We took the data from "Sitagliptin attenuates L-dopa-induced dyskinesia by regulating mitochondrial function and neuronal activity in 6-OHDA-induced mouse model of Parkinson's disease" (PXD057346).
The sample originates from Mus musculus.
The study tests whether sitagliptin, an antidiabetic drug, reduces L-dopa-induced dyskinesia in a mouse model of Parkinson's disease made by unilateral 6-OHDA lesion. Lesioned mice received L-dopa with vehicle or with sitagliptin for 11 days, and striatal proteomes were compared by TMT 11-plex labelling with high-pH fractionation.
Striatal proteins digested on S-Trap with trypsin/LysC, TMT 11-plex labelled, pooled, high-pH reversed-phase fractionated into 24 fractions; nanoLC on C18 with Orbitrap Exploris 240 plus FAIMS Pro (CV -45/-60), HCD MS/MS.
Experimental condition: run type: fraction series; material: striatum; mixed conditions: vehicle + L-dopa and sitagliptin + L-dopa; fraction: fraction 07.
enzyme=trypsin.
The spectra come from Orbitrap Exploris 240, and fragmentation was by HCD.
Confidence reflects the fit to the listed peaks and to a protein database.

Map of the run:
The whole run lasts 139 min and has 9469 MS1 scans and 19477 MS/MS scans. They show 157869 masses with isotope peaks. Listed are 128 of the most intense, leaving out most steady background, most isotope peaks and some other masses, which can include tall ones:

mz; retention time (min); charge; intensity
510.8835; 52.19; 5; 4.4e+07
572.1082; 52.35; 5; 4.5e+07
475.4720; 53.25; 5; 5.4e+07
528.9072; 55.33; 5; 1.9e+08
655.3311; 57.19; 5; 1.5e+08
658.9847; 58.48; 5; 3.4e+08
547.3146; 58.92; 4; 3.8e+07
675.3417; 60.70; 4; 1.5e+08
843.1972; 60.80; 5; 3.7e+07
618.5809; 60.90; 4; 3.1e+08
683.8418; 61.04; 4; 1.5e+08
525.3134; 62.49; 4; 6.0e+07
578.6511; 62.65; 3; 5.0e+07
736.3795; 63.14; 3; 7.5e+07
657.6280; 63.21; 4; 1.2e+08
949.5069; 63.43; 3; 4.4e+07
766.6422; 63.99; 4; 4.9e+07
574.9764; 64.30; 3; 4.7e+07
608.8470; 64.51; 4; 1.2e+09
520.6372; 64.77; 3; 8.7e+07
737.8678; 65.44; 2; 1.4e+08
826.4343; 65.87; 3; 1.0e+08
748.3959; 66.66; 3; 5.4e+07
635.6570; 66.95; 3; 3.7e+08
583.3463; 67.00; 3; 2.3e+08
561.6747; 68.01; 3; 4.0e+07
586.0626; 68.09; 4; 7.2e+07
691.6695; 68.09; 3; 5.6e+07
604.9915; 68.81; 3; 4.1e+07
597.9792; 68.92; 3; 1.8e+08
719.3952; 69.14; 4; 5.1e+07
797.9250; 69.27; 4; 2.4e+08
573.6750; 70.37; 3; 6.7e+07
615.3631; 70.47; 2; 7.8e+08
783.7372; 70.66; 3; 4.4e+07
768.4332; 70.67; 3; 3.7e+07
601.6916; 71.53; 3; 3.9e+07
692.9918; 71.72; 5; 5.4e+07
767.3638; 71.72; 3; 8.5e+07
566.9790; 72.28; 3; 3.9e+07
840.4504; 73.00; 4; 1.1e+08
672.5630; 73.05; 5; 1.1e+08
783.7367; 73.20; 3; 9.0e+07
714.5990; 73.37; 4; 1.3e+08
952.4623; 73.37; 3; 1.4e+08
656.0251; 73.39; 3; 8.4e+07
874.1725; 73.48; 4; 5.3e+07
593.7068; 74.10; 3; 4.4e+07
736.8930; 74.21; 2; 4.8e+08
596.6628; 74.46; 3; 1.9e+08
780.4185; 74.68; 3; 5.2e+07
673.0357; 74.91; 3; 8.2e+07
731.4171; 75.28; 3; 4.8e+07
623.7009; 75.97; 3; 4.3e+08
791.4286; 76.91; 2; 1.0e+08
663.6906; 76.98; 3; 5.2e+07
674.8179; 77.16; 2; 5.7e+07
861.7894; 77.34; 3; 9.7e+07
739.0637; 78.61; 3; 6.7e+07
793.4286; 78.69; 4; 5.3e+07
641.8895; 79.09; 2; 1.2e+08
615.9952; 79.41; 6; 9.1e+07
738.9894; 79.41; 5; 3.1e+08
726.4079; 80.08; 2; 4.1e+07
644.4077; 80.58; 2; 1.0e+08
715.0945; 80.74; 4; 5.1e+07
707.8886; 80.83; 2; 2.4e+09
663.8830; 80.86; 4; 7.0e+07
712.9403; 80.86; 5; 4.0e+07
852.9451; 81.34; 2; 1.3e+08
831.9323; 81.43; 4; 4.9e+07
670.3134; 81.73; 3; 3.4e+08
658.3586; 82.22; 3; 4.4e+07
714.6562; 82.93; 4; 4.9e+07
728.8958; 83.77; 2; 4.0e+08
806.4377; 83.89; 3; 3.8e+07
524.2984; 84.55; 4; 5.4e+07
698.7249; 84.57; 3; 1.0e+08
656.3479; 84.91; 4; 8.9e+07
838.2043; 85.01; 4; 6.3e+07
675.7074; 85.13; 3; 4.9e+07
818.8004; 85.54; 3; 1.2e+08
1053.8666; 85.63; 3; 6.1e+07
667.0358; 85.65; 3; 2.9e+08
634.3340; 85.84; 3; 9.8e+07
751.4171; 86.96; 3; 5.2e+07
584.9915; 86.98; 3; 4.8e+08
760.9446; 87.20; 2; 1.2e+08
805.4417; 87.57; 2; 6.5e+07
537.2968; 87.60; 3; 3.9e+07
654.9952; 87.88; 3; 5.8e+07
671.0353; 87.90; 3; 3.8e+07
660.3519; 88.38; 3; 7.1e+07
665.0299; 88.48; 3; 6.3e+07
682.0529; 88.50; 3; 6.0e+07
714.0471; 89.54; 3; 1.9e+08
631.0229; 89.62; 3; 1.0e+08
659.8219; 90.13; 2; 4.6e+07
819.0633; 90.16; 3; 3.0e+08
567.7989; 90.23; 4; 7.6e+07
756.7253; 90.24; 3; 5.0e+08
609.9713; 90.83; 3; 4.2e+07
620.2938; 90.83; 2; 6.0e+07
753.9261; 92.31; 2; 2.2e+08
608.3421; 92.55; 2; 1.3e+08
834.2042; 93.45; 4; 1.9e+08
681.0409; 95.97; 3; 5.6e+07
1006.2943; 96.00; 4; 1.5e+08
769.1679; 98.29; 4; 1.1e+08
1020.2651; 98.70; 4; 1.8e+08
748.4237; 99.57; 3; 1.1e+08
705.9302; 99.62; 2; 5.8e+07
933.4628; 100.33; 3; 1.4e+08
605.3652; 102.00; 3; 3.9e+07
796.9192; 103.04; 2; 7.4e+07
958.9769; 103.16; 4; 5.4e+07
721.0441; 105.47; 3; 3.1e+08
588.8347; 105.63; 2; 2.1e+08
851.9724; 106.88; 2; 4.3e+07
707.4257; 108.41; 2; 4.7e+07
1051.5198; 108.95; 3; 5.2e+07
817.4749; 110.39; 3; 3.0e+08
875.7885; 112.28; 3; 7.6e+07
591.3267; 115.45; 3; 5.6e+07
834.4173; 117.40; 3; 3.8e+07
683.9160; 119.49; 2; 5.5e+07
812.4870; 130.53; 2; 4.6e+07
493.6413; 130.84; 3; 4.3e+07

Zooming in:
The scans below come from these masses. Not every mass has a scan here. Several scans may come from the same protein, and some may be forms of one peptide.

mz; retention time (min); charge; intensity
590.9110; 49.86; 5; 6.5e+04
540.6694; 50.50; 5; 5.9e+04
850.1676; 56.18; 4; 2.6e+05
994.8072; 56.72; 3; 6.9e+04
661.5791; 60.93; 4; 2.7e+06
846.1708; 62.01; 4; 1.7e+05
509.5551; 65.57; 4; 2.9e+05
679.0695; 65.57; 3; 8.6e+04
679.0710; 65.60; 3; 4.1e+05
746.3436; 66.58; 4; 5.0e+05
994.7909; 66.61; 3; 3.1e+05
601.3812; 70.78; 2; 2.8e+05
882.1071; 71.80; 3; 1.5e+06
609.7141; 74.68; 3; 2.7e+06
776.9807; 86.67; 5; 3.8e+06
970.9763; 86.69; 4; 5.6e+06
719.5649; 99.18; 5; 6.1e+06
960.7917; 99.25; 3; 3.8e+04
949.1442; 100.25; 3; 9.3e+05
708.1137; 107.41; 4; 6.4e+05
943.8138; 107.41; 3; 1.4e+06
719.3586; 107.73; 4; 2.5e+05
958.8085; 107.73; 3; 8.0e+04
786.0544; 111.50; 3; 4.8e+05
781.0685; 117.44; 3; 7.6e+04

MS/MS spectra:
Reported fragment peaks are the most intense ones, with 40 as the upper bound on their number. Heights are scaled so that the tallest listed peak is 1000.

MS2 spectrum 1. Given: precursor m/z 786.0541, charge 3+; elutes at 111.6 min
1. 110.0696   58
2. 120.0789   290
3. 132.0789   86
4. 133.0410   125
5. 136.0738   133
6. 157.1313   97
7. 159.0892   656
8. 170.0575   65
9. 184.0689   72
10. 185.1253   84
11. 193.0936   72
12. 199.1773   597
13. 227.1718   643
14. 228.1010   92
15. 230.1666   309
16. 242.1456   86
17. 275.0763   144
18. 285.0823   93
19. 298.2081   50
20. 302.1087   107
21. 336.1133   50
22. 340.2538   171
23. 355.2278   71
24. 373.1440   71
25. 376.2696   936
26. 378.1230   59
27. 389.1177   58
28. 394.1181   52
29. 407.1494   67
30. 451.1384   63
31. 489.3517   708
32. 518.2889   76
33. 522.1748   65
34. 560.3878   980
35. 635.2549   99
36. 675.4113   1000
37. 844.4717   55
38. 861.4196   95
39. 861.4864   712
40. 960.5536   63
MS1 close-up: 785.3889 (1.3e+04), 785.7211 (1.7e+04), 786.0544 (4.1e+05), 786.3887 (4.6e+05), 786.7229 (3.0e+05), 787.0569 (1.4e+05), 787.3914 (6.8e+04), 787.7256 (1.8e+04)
Potential peptides:
* LLLAGYDDFNC[+57.0215]NVWDALK[+229.1629] (confidence 99%)
Source protein: Guanine nucleotide-binding protein G(I)/G(S)/G(T) subunit beta-1 (Gnb1, P62874)
Annotated peaks:
- y1, 376.2696
- y2, 489.3517
- y3, 560.3878
- y4, 675.4113
- y5, 861.4864
- y6, 960.5536
- b2, 227.1718
- b3, 340.2538
- b8, 861.4196
- a2, 199.1773
- int. LA-CO, 157.1313
- int. LA, 185.1253
- int. LAG, 242.1456
- int. NC[+57.0215], 275.0763
- int. LLA, 298.2081
- int. WD, 302.1087
- int. GYD, 336.1133
- int. LLAG, 355.2278
- int. WDA, 373.1440
- int. DDF, 378.1230
- int. NC[+57.0215]N, 389.1177
- int. YDD, 394.1181
- int. AGYD, 407.1494
- int. GYDD, 451.1384
- F immonium, 120.0789
- C(cam) immonium, 133.0410
- Y immonium, 136.0738
- W immonium, 159.0892
- intact tag, 230.1666

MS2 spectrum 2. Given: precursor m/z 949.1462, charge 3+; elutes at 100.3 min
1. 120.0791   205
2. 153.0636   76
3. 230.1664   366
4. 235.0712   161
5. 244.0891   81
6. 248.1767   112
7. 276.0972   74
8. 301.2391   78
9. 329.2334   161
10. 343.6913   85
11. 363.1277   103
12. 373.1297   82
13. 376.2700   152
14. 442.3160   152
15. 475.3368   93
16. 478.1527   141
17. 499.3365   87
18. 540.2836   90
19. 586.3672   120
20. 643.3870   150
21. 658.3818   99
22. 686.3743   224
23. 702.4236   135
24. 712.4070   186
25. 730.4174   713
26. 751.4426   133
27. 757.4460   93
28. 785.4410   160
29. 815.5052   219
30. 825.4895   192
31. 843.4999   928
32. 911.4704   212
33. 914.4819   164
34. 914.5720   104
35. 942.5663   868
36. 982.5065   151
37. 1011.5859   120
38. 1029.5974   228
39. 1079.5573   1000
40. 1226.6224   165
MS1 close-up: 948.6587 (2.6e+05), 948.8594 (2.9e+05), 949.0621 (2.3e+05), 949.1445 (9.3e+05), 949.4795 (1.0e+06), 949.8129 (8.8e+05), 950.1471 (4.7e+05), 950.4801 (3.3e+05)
Potential peptides:
* [+229.1629]-VLGSGSLVSM[+15.9949]QDEAFPAC[+57.0215]K[+229.1629]VEF (confidence 99%)
Source protein: Microtubule-associated protein 1S (Map1s, Q8C052)
Annotated peaks:
- y4, 751.4426
- y5, 911.4704
- y6, 982.5065
- y7, 1079.5573
- y7^2, 540.2836
- y8, 1226.6224
- b1, 329.2334
- b2, 442.3160
- b3, 499.3365
- b4, 586.3672
- b5, 643.3870
- b6, 730.4174
- b7, 843.4999
- b8, 942.5663
- b9, 1029.5974
- b6-H2O, 712.4070
- b7-H2O, 825.4895
- b9-H2O, 1011.5859
- a1, 301.2391
- a6, 702.4236
- a7, 815.5052
- a8, 914.5720
- int. SM[+15.9949], 235.0712
- int. QD, 244.0891
- int. M[+15.9949]Q, 276.0972
- int. SM[+15.9949]Q, 363.1277
- int. QDE, 373.1297
- int. SM[+15.9949]QD, 478.1527
- int. PAC[+57.0215]K[+229.1629], 686.3743
- int. PAC[+57.0215]K[+229.1629]V, 785.4410
- int. PAC[+57.0215]K[+229.1629]VE, 914.4819
- F immonium, 120.0791
- intact tag, 230.1664

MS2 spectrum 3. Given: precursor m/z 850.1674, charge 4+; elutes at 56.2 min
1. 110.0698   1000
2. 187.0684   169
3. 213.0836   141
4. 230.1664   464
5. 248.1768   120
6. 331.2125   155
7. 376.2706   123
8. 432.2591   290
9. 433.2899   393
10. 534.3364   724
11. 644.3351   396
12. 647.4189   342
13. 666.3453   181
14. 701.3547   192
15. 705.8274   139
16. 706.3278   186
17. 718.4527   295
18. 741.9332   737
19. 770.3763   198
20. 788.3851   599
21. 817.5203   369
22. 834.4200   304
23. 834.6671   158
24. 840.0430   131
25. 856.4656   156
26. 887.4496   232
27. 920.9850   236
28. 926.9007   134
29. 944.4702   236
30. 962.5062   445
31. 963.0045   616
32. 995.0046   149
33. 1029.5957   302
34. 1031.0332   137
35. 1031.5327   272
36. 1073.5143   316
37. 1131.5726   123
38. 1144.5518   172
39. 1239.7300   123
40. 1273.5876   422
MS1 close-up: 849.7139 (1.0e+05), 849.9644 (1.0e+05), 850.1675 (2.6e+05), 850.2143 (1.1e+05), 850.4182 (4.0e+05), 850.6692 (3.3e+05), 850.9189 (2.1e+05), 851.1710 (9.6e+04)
Potential peptides:
* [+229.1629]-TTPDGSVGEAEHM[+15.9949]ENDSRPLPDVALTGK[+229.1629] (confidence 99%)
Source protein: Protocadherin 7 (Pcdh7, A0A0A6YY83)
Annotated peaks:
- y1, 376.2706
- y2, 433.2899
- y3, 534.3364
- y4, 647.4189
- y5, 718.4527
- y6, 817.5203
- y8, 1029.5957
- y10, 1239.7300
- y12^2, 741.9332
- y14^2, 856.4656
- y15^2, 920.9850
- b1, 331.2125
- b2, 432.2591
- b4, 644.3351
- b5, 701.3547
- b6, 788.3851
- b7, 887.4496
- b8, 944.4702
- b9, 1073.5143
- b10, 1144.5518
- b11, 1273.5876
- b12^2, 705.8274
- b6-H2O, 770.3763
- int. GE, 187.0684
- int. PD, 213.0836
- H immonium, 110.0698
- intact tag, 230.1664
- b12^2 iso1, 706.3278

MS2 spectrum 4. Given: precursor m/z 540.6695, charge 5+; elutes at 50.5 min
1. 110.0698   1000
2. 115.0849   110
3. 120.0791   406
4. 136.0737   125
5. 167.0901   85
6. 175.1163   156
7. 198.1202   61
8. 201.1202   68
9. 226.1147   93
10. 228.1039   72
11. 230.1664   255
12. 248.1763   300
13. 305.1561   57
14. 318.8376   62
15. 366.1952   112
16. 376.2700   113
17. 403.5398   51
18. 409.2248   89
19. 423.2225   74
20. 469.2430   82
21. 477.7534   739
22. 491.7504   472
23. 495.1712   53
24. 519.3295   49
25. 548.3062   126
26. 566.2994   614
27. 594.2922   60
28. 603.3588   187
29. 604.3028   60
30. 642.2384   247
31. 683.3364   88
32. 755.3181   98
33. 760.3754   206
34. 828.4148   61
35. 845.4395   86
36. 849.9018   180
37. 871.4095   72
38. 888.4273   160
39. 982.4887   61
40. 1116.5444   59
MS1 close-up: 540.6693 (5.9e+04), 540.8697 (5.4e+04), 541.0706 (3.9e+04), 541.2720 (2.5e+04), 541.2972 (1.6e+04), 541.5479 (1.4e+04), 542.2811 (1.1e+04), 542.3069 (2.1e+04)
Potential peptides:
* [+229.1629]-ERLGC[+57.0215]HPQTGFADIQGHPFFR (confidence 99%)
Source protein: Protein kinase C iota type (Prkci, Q62074)
Annotated peaks:
- y1, 175.1163
- y4, 566.2994
- y6, 760.3754
- y7, 888.4273
- y9, 1116.5444
- y10^2, 594.2922
- b5, 845.4395
- b5^2, 423.2225
- b6, 982.4887
- b6^2, 491.7504
- b8^2, 604.3028
- b10^2, 683.3364
- b13^2, 849.9018
- y2-NH3, 305.1561
- y7-NH3, 871.4095
- b5-NH3, 828.4148
- int. PQ-CO, 198.1202
- int. PQ, 226.1147
- H immonium, 110.0698
- F immonium, 120.0791
- intact tag, 230.1664

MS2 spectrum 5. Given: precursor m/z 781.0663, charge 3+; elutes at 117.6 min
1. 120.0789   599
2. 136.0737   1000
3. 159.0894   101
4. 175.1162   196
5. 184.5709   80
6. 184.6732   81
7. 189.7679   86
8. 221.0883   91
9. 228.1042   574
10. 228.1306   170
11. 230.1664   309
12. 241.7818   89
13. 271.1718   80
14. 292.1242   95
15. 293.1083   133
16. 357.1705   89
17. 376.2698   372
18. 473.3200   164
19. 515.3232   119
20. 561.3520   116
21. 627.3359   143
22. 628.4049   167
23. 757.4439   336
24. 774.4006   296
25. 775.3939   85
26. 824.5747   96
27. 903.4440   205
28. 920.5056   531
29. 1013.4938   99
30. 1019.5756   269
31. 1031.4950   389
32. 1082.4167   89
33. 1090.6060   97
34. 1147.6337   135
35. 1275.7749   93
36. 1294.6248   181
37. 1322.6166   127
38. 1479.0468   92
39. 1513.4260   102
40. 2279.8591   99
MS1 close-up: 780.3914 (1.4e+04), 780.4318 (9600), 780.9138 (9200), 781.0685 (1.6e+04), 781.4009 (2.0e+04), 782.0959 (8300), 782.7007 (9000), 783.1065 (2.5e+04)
Potential peptides:
* DLRELFEQYGAVYEINILR (confidence 99%)
Source protein: CUGBP Elav-like family member 1 (Celf1, P28659)
Annotated peaks:
- y1, 175.1162
- y4, 515.3232
- y5, 628.4049
- y6, 757.4439
- y7, 920.5056
- y8, 1019.5756
- y9, 1090.6060
- y10, 1147.6337
- b5, 627.3359
- b6, 774.4006
- b7, 903.4440
- b8, 1031.4950
- b11, 1322.6166
- y2-NH3, 271.1718
- b8-H2O, 1013.4938
- a11, 1294.6248
- p-NH3^3, 775.3939
- int. YG, 221.0883
- int. IN, 228.1306
- int. QY, 292.1242
- int. YE, 293.1083
- int. EIN, 357.1705
- F immonium, 120.0789
- Y immonium, 136.0737

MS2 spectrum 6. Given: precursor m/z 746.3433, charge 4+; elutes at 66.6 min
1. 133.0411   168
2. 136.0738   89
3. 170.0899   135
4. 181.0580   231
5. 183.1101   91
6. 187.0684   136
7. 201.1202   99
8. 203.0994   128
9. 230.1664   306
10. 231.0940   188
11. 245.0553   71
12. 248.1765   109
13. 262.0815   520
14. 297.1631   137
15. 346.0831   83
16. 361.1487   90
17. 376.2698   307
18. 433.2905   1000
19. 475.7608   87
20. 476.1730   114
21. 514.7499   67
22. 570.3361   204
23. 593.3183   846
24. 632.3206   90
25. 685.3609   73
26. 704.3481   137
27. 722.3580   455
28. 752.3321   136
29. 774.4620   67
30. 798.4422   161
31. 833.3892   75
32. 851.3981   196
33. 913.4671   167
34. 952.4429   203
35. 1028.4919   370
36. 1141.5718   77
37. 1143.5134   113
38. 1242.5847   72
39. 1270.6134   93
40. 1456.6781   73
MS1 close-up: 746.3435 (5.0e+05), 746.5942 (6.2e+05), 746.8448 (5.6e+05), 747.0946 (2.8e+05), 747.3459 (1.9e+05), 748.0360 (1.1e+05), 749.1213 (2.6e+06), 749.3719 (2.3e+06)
Potential peptides:
* NM[+15.9949]VDPK[+229.1629]DIDDDLEGEVTEEC[+57.0215]GK[+229.1629] (confidence 90%)
Source protein: Poly(U)-binding-splicing factor PUF60 (Puf60, Q3UEB3)
Annotated peaks:
- y1, 376.2698
- y2, 433.2905
- y3, 593.3183
- y3^2, 297.1631
- y4, 722.3580
- y5, 851.3981
- y6, 952.4429
- b2, 262.0815
- b3, 361.1487
- b4, 476.1730
- b11^2, 752.3321
- y4-H2O, 704.3481
- y5-H2O, 833.3892
- b2-NH3, 245.0553
- int. VT-H2O, 183.1101
- int. EG, 187.0684
- int. VT, 201.1202
- int. TE-CO, 203.0994
- int. TE, 231.0940
- int. DDD, 346.0831
- int. DPK[+229.1629], 570.3361
- int. DPK[+229.1629]D, 685.3609
- int. PK[+229.1629]DID, 798.4422
- int. PK[+229.1629]DIDD, 913.4671
- C(cam) immonium, 133.0411
- intact tag, 230.1664

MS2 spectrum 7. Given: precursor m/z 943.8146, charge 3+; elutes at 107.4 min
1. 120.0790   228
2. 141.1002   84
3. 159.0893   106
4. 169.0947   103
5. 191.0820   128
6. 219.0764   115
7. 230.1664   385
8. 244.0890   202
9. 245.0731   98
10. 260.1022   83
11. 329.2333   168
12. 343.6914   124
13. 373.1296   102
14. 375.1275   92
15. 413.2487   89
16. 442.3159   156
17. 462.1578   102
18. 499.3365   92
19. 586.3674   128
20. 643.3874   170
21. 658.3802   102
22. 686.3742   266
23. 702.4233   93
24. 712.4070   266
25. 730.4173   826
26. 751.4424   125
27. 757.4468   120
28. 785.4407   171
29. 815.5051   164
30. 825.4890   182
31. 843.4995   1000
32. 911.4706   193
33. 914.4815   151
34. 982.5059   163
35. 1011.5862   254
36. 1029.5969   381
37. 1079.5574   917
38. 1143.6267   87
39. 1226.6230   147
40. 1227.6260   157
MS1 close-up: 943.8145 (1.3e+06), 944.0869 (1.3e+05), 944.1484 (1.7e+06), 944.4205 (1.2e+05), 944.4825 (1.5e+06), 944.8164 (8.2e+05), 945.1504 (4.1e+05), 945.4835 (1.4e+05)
Against scan 2, the neutral mass is about 15.99 Da lighter. Shared peaks include that scan's b6, b7, b9, y4, y5, y6, y7 and y8.
Potential peptides:
* [+229.1629]-VLGSGSLVSMQDEAFPAC[+57.0215]K[+229.1629]VEF (confidence 99%)
Source protein: Microtubule-associated protein 1S (Map1s, Q8C052)
Annotated peaks:
- y4, 751.4424
- y5, 911.4706
- y6, 982.5059
- y7, 1079.5574
- y8, 1226.6230
- b1, 329.2333
- b2, 442.3159
- b3, 499.3365
- b4, 586.3674
- b5, 643.3874
- b6, 730.4173
- b7, 843.4995
- b9, 1029.5969
- b6-H2O, 712.4070
- b7-H2O, 825.4890
- b9-H2O, 1011.5862
- a6, 702.4233
- a7, 815.5051
- int. PA-CO, 141.1002
- int. PA, 169.0947
- int. SM-CO, 191.0820
- int. SM, 219.0764
- int. QD, 244.0890
- int. DE, 245.0731
- int. MQ, 260.1022
- int. QDE, 373.1296
- int. MQD, 375.1275
- int. SMQD, 462.1578
- int. PAC[+57.0215]K[+229.1629], 686.3742
- int. PAC[+57.0215]K[+229.1629]V, 785.4407
- int. PAC[+57.0215]K[+229.1629]VE, 914.4815
- F immonium, 120.0790
- intact tag, 230.1664
- y8 iso1, 1227.6260

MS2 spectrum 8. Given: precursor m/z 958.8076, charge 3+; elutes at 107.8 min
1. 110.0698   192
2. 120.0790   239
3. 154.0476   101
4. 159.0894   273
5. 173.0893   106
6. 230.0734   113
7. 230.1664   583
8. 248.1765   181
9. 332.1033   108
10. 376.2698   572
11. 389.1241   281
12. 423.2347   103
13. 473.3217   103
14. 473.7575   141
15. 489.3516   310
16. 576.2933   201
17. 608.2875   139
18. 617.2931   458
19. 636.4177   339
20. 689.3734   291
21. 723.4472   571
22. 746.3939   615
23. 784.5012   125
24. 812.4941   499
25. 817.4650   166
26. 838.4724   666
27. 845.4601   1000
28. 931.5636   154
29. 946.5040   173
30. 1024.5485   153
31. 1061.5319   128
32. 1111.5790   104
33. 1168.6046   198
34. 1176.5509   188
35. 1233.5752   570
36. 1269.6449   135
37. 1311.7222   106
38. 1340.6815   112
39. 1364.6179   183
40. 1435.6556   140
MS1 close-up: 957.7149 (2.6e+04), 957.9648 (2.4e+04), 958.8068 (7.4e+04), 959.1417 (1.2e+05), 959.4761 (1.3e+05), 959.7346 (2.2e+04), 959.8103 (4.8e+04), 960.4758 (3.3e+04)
Potential peptides:
* [+229.1629]-VSC[+57.0215]LGVTDDGMAVATGSWDSFLK[+229.1629] (confidence 99%)
Source protein: Guanine nucleotide-binding protein G(I)/G(S)/G(T) subunit beta-1 (Gnb1, P62874) (or a close relative)
Annotated peaks:
- y1, 376.2698
- y2, 489.3516
- y3, 636.4177
- y4, 723.4472
- y5, 838.4724
- y6, 1024.5485
- y7, 1111.5790
- y8, 1168.6046
- y9, 1269.6449
- y10, 1340.6815
- b3, 576.2933
- b4, 689.3734
- b5, 746.3939
- b6, 845.4601
- b7, 946.5040
- b8, 1061.5319
- b9, 1176.5509
- b10, 1233.5752
- b11, 1364.6179
- b12, 1435.6556
- a6, 817.4650
- int. AT, 173.0893
- int. TDD, 332.1033
- int. TDDG, 389.1241
- F immonium, 120.0790
- W immonium, 159.0894
- intact tag, 230.1664

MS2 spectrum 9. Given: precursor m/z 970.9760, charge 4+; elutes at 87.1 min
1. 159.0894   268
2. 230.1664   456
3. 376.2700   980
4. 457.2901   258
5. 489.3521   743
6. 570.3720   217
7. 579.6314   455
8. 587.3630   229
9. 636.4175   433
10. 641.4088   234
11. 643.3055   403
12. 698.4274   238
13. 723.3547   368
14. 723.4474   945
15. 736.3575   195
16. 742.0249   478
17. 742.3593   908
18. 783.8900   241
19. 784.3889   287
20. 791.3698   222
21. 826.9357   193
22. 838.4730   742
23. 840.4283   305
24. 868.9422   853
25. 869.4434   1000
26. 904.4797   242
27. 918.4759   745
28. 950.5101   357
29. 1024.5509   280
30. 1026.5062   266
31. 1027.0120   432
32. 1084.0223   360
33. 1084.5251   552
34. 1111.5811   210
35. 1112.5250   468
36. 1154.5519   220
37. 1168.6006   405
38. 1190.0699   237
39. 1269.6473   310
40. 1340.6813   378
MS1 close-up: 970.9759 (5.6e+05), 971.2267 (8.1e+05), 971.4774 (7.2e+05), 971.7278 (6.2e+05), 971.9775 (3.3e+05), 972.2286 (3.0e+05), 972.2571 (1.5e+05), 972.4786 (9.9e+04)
Against scan 8, the neutral mass is about 1006.47 Da heavier. Shared peaks include that scan's y3, y4, y5, y6, y7, y8, y9 and y10.
Potential peptides:
* [+229.1629]-AGVLAGHDNRVSC[+57.0215]LGVTDDGM[+15.9949]AVATGSWDSFLK[+229.1629] (confidence 99%)
Source protein: Guanine nucleotide-binding protein G(I)/G(S)/G(T) subunit beta-1 (Gnb1, P62874) (or a close relative)
Annotated peaks:
- y1, 376.2700
- y2, 489.3521
- y3, 636.4175
- y4, 723.4474
- y5, 838.4730
- y6, 1024.5509
- y7, 1111.5811
- y8, 1168.6006
- y9, 1269.6473
- y10, 1340.6813
- b3, 457.2901
- b4, 570.3720
- b5, 641.4088
- b6, 698.4274
- b8, 950.5101
- b13^2, 783.8900
- b14^2, 840.4283
- b15^2, 868.9422
- b15^3, 579.6314
- b16^2, 918.4759
- b18^2, 1026.5062
- b19^2, 1084.0223
- b20^2, 1112.5250
- b20^3, 742.0249
- W immonium, 159.0894
- intact tag, 230.1664
- b20^3 iso1, 742.3593
- b13^2 iso1, 784.3889
- b15^2 iso1, 869.4434
- b18^2 iso1, 1027.0120
- b19^2 iso1, 1084.5251

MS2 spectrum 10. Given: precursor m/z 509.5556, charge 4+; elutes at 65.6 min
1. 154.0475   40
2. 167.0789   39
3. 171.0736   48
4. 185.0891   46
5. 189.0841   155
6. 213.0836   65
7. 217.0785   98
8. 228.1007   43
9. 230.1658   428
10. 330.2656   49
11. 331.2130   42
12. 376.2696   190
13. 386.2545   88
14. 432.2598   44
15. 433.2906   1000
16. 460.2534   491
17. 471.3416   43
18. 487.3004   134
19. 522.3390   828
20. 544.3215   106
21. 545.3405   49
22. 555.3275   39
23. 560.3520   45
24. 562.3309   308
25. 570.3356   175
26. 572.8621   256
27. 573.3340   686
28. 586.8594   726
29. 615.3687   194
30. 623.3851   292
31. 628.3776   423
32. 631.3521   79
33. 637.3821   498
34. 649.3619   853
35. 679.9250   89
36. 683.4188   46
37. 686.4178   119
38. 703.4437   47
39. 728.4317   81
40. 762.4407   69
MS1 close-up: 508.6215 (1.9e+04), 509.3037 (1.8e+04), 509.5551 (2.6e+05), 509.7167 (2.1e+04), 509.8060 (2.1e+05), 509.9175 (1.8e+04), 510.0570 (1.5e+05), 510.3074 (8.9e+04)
Potential peptides:
* [+229.1629]-TELLK[+229.1629]ETISEGK[+229.1629] (confidence 99%)
Source protein: Myelin-oligodendrocyte glycoprotein (Mog, Q61885)
Annotated peaks:
- y1, 376.2696
- y2, 433.2906
- y3, 562.3309
- y4, 649.3619
- y5, 762.4407
- b1, 331.2130
- b2, 460.2534
- b3, 573.3340
- b4, 686.4178
- b5^2, 522.3390
- b6^2, 586.8594
- b7^2, 637.3821
- y3-H2O, 544.3215
- y4-H2O, 631.3521
- b3-H2O, 555.3275
- b7-H2O^2, 628.3776
- b9-H2O^2, 728.4317
- a2, 432.2598
- a3, 545.3405
- int. SE-CO, 189.0841
- int. SE, 217.0785
- int. LK[+229.1629], 471.3416
- int. K[+229.1629]E, 487.3004
- intact tag, 230.1658

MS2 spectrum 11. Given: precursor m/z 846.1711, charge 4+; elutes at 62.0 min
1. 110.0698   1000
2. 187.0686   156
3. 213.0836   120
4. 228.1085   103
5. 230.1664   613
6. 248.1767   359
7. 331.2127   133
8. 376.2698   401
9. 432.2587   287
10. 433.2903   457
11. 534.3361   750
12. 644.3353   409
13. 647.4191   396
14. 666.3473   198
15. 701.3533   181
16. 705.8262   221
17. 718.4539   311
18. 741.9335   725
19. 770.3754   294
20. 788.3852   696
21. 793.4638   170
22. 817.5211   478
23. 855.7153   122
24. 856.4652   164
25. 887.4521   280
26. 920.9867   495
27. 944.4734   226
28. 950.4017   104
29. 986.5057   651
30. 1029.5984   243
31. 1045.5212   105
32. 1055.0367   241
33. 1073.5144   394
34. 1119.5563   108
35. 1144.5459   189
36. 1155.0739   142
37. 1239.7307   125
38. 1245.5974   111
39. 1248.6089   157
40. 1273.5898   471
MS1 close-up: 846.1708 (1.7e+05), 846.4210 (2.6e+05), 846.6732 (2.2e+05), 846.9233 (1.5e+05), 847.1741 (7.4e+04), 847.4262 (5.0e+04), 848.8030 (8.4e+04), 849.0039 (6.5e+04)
Compared with scan 3, this peptide measures about 15.99 Da lighter. Shared peaks include scan 3's y4, y5, y6, y8, y10, y12^2, y14^2 and y15^2.
Potential peptides:
* [+229.1629]-TTPDGSVGEAEHMENDSRPLPDVALTGK[+229.1629] (confidence 99%)
Source protein: Protocadherin 7 (Pcdh7, A0A0A6YY83)
Annotated peaks:
- y1, 376.2698
- y2, 433.2903
- y3, 534.3361
- y4, 647.4191
- y5, 718.4539
- y6, 817.5211
- y8, 1029.5984
- y10, 1239.7307
- y12^2, 741.9335
- y14^2, 856.4652
- y15^2, 920.9867
- y16^2, 986.5057
- y17^2, 1055.0367
- y18^2, 1119.5563
- y19^2, 1155.0739
- b1, 331.2127
- b2, 432.2587
- b4, 644.3353
- b5, 701.3533
- b6, 788.3852
- b7, 887.4521
- b8, 944.4734
- b9, 1073.5144
- b10, 1144.5459
- b11, 1273.5898
- b12^2, 705.8262
- b16^2, 950.4017
- b22^3, 855.7153
- b6-H2O, 770.3754
- a9, 1045.5212
- a11, 1245.5974
- int. GE, 187.0686
- int. PD, 213.0836
- H immonium, 110.0698
- intact tag, 230.1664

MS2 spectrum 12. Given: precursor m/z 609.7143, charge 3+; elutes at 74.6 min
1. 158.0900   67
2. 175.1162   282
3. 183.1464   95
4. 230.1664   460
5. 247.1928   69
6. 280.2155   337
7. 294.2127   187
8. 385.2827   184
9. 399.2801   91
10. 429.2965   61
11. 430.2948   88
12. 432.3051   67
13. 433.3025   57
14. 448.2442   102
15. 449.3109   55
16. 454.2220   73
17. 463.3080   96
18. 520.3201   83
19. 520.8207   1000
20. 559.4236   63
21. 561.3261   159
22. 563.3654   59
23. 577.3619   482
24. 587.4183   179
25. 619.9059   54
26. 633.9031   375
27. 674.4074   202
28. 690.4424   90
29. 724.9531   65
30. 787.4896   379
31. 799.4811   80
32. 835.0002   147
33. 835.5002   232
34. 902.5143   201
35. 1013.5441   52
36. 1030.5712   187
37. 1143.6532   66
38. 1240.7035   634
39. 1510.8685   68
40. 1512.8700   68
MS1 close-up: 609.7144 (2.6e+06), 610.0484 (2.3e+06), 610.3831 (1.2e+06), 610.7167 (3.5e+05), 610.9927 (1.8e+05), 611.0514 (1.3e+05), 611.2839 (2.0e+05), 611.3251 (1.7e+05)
Potential peptides:
* [+229.1629]-K[+229.1629]PIQDLLLSSVR (confidence 99%)
Source protein: Phosducin-like protein 3 (Pdcl3, Q8BVF2)
Annotated peaks:
- y1, 175.1162
- y4, 448.2442
- y5, 561.3261
- y6, 674.4074
- y7, 787.4896
- y8, 902.5143
- y9, 1030.5712
- y10, 1143.6532
- y11, 1240.7035
- b1, 587.4183
- b1^2, 294.2127
- b3^2, 399.2801
- b4^2, 463.3080
- b5^2, 520.8207
- b6^2, 577.3619
- b7^2, 633.9031
- b8^2, 690.4424
- y1-NH3, 158.0900
- y9-NH3, 1013.5441
- b9-H2O^2, 724.9531
- a1, 559.4236
- int. PIQD, 454.2220
- intact tag, 230.1664

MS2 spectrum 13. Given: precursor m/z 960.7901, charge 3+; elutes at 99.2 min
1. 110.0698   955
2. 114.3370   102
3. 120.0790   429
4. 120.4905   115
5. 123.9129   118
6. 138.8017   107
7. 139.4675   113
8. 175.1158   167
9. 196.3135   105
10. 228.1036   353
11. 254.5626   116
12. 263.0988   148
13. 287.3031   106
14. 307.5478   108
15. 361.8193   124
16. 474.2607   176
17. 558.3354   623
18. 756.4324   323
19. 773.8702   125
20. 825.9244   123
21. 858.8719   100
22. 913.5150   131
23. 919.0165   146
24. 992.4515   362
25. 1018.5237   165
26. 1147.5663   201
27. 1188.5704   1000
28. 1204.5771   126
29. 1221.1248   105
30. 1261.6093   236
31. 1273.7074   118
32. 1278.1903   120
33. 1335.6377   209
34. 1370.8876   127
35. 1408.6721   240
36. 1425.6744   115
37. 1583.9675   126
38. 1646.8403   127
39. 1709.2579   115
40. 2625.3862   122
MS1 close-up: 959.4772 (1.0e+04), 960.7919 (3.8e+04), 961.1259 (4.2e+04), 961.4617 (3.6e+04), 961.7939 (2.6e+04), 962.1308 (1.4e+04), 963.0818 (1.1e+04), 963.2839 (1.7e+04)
Potential peptides:
* [+229.1629]-TLNPTFDENFHFPVPYEELADR (confidence 99%)
Source protein: Synaptotagmin-6 (Syt6, Q9R0N8)
Annotated peaks:
- y1, 175.1158
- y4, 474.2607
- y8, 992.4515
- y10, 1188.5704
- y11, 1335.6377
- b3, 558.3354
- b5, 756.4324
- b7, 1018.5237
- b8, 1147.5663
- b9, 1261.6093
- b10, 1408.6721
- int. FD, 263.0988
- H immonium, 110.0698
- F immonium, 120.0790

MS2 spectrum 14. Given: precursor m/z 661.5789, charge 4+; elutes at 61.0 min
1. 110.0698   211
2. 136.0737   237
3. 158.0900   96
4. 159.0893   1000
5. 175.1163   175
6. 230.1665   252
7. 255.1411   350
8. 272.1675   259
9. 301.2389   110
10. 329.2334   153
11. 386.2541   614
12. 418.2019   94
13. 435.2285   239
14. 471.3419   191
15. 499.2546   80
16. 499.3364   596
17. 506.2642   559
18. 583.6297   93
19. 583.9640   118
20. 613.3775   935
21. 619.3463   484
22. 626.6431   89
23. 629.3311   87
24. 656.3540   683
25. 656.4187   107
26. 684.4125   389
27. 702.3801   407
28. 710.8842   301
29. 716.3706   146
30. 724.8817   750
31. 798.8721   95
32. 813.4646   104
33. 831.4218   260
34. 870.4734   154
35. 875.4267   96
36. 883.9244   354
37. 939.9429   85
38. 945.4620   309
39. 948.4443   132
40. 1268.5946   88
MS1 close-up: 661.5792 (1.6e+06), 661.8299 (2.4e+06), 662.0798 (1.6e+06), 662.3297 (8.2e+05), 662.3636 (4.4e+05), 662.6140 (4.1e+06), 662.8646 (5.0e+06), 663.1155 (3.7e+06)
Potential peptides:
* [+229.1629]-VGINAEGLGRDHWNEM[+15.9949]LAYPR (confidence 99%)
Source protein: Synaptotagmin-6 (Syt6, Q9R0N8)
Annotated peaks:
- y1, 175.1163
- y2, 272.1675
- y3, 435.2285
- y4, 506.2642
- y5, 619.3463
- b1, 329.2334
- b2, 386.2541
- b3, 499.3364
- b4, 613.3775
- b5, 684.4125
- b7, 870.4734
- b11^2, 656.3540
- b12^2, 724.8817
- b14^3, 583.6297
- b15^3, 626.6431
- y1-NH3, 158.0900
- y2-NH3, 255.1411
- y3-NH3, 418.2019
- y6-CH4SO, 702.3801
- y7-CH4SO, 831.4218
- y8-CH4SO, 945.4620
- y10-CH4SO, 1268.5946
- b12-NH3^2, 716.3706
- a1, 301.2389
- a3, 471.3419
- a5, 656.4187
- H immonium, 110.0698
- Y immonium, 136.0737
- W immonium, 159.0893
- intact tag, 230.1665
- b14^3 iso1, 583.9640

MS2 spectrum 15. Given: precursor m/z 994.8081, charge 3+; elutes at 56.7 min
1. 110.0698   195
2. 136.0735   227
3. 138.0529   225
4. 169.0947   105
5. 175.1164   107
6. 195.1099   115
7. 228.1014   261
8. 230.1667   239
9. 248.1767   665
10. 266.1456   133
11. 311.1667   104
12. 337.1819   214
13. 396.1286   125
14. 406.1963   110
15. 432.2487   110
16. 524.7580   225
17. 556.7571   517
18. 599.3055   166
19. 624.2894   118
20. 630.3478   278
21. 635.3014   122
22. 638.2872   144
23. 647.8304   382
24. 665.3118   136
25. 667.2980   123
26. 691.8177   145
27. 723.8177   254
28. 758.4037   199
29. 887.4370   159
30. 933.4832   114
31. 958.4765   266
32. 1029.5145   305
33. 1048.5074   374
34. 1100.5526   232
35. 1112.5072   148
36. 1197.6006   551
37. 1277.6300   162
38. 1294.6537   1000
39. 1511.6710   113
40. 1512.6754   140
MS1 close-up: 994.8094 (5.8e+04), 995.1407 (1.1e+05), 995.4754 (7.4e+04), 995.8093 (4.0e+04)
Potential peptides:
* [+229.1629]-Q[-17.0265]M[+15.9949]HVSSVDYGNELPPAAAEQPTSIGR (confidence 70%)
Source protein: Synaptotagmin-6 (Syt6, Q9R0N8), if the peptide is right
Annotated peaks:
- y1, 175.1164
- y4, 432.2487
- y6, 630.3478
- y7, 758.4037
- y8, 887.4370
- y9, 958.4765
- y10, 1029.5145
- y11, 1100.5526
- y12, 1197.6006
- y12^2, 599.3055
- y13, 1294.6537
- y13^2, 647.8304
- b5^2, 406.1963
- b8, 1112.5072
- b8^2, 556.7571
- b9^2, 638.2872
- b11^2, 723.8177
- y13-NH3, 1277.6300
- b7-CH4SO, 933.4832
- b8-CH4SO, 1048.5074
- b12-CH4SO, 1511.6710
- int. PA, 169.0947
- int. PP, 195.1099
- int. PPA, 266.1456
- int. PAAA, 311.1667
- int. PPAA, 337.1819
- H immonium, 110.0698
- Y immonium, 136.0735
- intact tag, 230.1667
- b12-CH4SO iso1, 1512.6754

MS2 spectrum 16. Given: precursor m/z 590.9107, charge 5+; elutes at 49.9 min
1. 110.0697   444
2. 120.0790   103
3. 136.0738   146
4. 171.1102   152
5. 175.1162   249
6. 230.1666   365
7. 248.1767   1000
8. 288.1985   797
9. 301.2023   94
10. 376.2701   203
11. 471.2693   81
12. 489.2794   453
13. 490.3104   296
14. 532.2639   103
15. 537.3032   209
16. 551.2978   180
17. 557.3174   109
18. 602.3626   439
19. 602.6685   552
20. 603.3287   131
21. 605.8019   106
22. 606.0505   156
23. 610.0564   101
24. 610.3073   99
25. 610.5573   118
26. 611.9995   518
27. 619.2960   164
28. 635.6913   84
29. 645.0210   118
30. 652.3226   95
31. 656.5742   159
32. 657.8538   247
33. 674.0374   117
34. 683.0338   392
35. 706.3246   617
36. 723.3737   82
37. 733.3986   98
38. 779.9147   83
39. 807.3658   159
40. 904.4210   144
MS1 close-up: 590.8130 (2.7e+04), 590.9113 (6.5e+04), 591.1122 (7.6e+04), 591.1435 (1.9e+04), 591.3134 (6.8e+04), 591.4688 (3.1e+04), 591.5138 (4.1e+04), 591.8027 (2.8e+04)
Potential peptides: no peptide assigned

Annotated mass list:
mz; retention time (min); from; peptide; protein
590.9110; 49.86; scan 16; unknown; -
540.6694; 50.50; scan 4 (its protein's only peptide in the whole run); [+229.1629]-ERLGC[+57.0215]HPQTGFADIQGHPFFR; Prkci (rests on one peptide)
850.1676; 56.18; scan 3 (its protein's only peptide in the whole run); [+229.1629]-TTPDGSVGEAEHM[+15.9949]ENDSRPLPDVALTGK[+229.1629]; Pcdh7 (rests on one peptide)
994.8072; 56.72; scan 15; [+229.1629]-Q[-17.0265]M[+15.9949]HVSSVDYGNELPPAAAEQPTSIGR (uncertain); Syt6, if the peptide is right
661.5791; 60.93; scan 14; [+229.1629]-VGINAEGLGRDHWNEM[+15.9949]LAYPR; Syt6
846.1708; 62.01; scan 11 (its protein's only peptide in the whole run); [+229.1629]-TTPDGSVGEAEHMENDSRPLPDVALTGK[+229.1629]; Pcdh7 (rests on one peptide)
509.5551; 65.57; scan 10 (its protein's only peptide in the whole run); [+229.1629]-TELLK[+229.1629]ETISEGK[+229.1629]; Mog (rests on one peptide)
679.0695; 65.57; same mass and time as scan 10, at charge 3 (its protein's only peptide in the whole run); [+229.1629]-TELLK[+229.1629]ETISEGK[+229.1629]; Mog (rests on one peptide)
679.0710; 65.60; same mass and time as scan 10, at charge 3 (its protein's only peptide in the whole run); [+229.1629]-TELLK[+229.1629]ETISEGK[+229.1629]; Mog (rests on one peptide)
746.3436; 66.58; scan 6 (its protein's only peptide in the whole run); NM[+15.9949]VDPK[+229.1629]DIDDDLEGEVTEEC[+57.0215]GK[+229.1629]; Puf60 (rests on one peptide)
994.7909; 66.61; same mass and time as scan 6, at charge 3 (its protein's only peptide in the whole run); NM[+15.9949]VDPK[+229.1629]DIDDDLEGEVTEEC[+57.0215]GK[+229.1629]; Puf60 (rests on one peptide)
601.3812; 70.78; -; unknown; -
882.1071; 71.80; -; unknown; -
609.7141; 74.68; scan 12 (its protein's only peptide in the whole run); [+229.1629]-K[+229.1629]PIQDLLLSSVR; Pdcl3 (rests on one peptide)
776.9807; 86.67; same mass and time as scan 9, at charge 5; [+229.1629]-AGVLAGHDNRVSC[+57.0215]LGVTDDGM[+15.9949]AVATGSWDSFLK[+229.1629]; Gnb1 (or a close relative)
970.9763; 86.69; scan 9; [+229.1629]-AGVLAGHDNRVSC[+57.0215]LGVTDDGM[+15.9949]AVATGSWDSFLK[+229.1629]; Gnb1 (or a close relative)
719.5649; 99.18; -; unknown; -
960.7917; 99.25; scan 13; [+229.1629]-TLNPTFDENFHFPVPYEELADR; Syt6
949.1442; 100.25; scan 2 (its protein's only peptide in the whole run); [+229.1629]-VLGSGSLVSM[+15.9949]QDEAFPAC[+57.0215]K[+229.1629]VEF; Map1s (rests on one peptide)
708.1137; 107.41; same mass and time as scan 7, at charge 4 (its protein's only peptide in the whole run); [+229.1629]-VLGSGSLVSMQDEAFPAC[+57.0215]K[+229.1629]VEF; Map1s (rests on one peptide)
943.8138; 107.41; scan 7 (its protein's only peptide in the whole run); [+229.1629]-VLGSGSLVSMQDEAFPAC[+57.0215]K[+229.1629]VEF; Map1s (rests on one peptide)
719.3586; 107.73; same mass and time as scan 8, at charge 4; [+229.1629]-VSC[+57.0215]LGVTDDGMAVATGSWDSFLK[+229.1629]; Gnb1 (or a close relative)
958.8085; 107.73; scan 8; [+229.1629]-VSC[+57.0215]LGVTDDGMAVATGSWDSFLK[+229.1629]; Gnb1 (or a close relative)
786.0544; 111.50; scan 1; LLLAGYDDFNC[+57.0215]NVWDALK[+229.1629]; Gnb1
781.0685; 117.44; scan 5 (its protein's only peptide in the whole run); DLRELFEQYGAVYEINILR; Celf1 (rests on one peptide)

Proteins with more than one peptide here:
- Scans 1, 8 and 9: 3 peptides of Guanine nucleotide-binding protein G(I)/G(S)/G(T) subunit beta-1 (Gnb1, P62874). These scans cover residues 284-301 and 305-337 of its 340 residues. 2 of the peptides could also come from a close relative.
- Scans 13 and 14: 2 peptides of Synaptotagmin-6 (Syt6, Q9R0N8). These scans cover residues 290-311 and 468-488 of its 511 residues. Scan 15 may belong here too.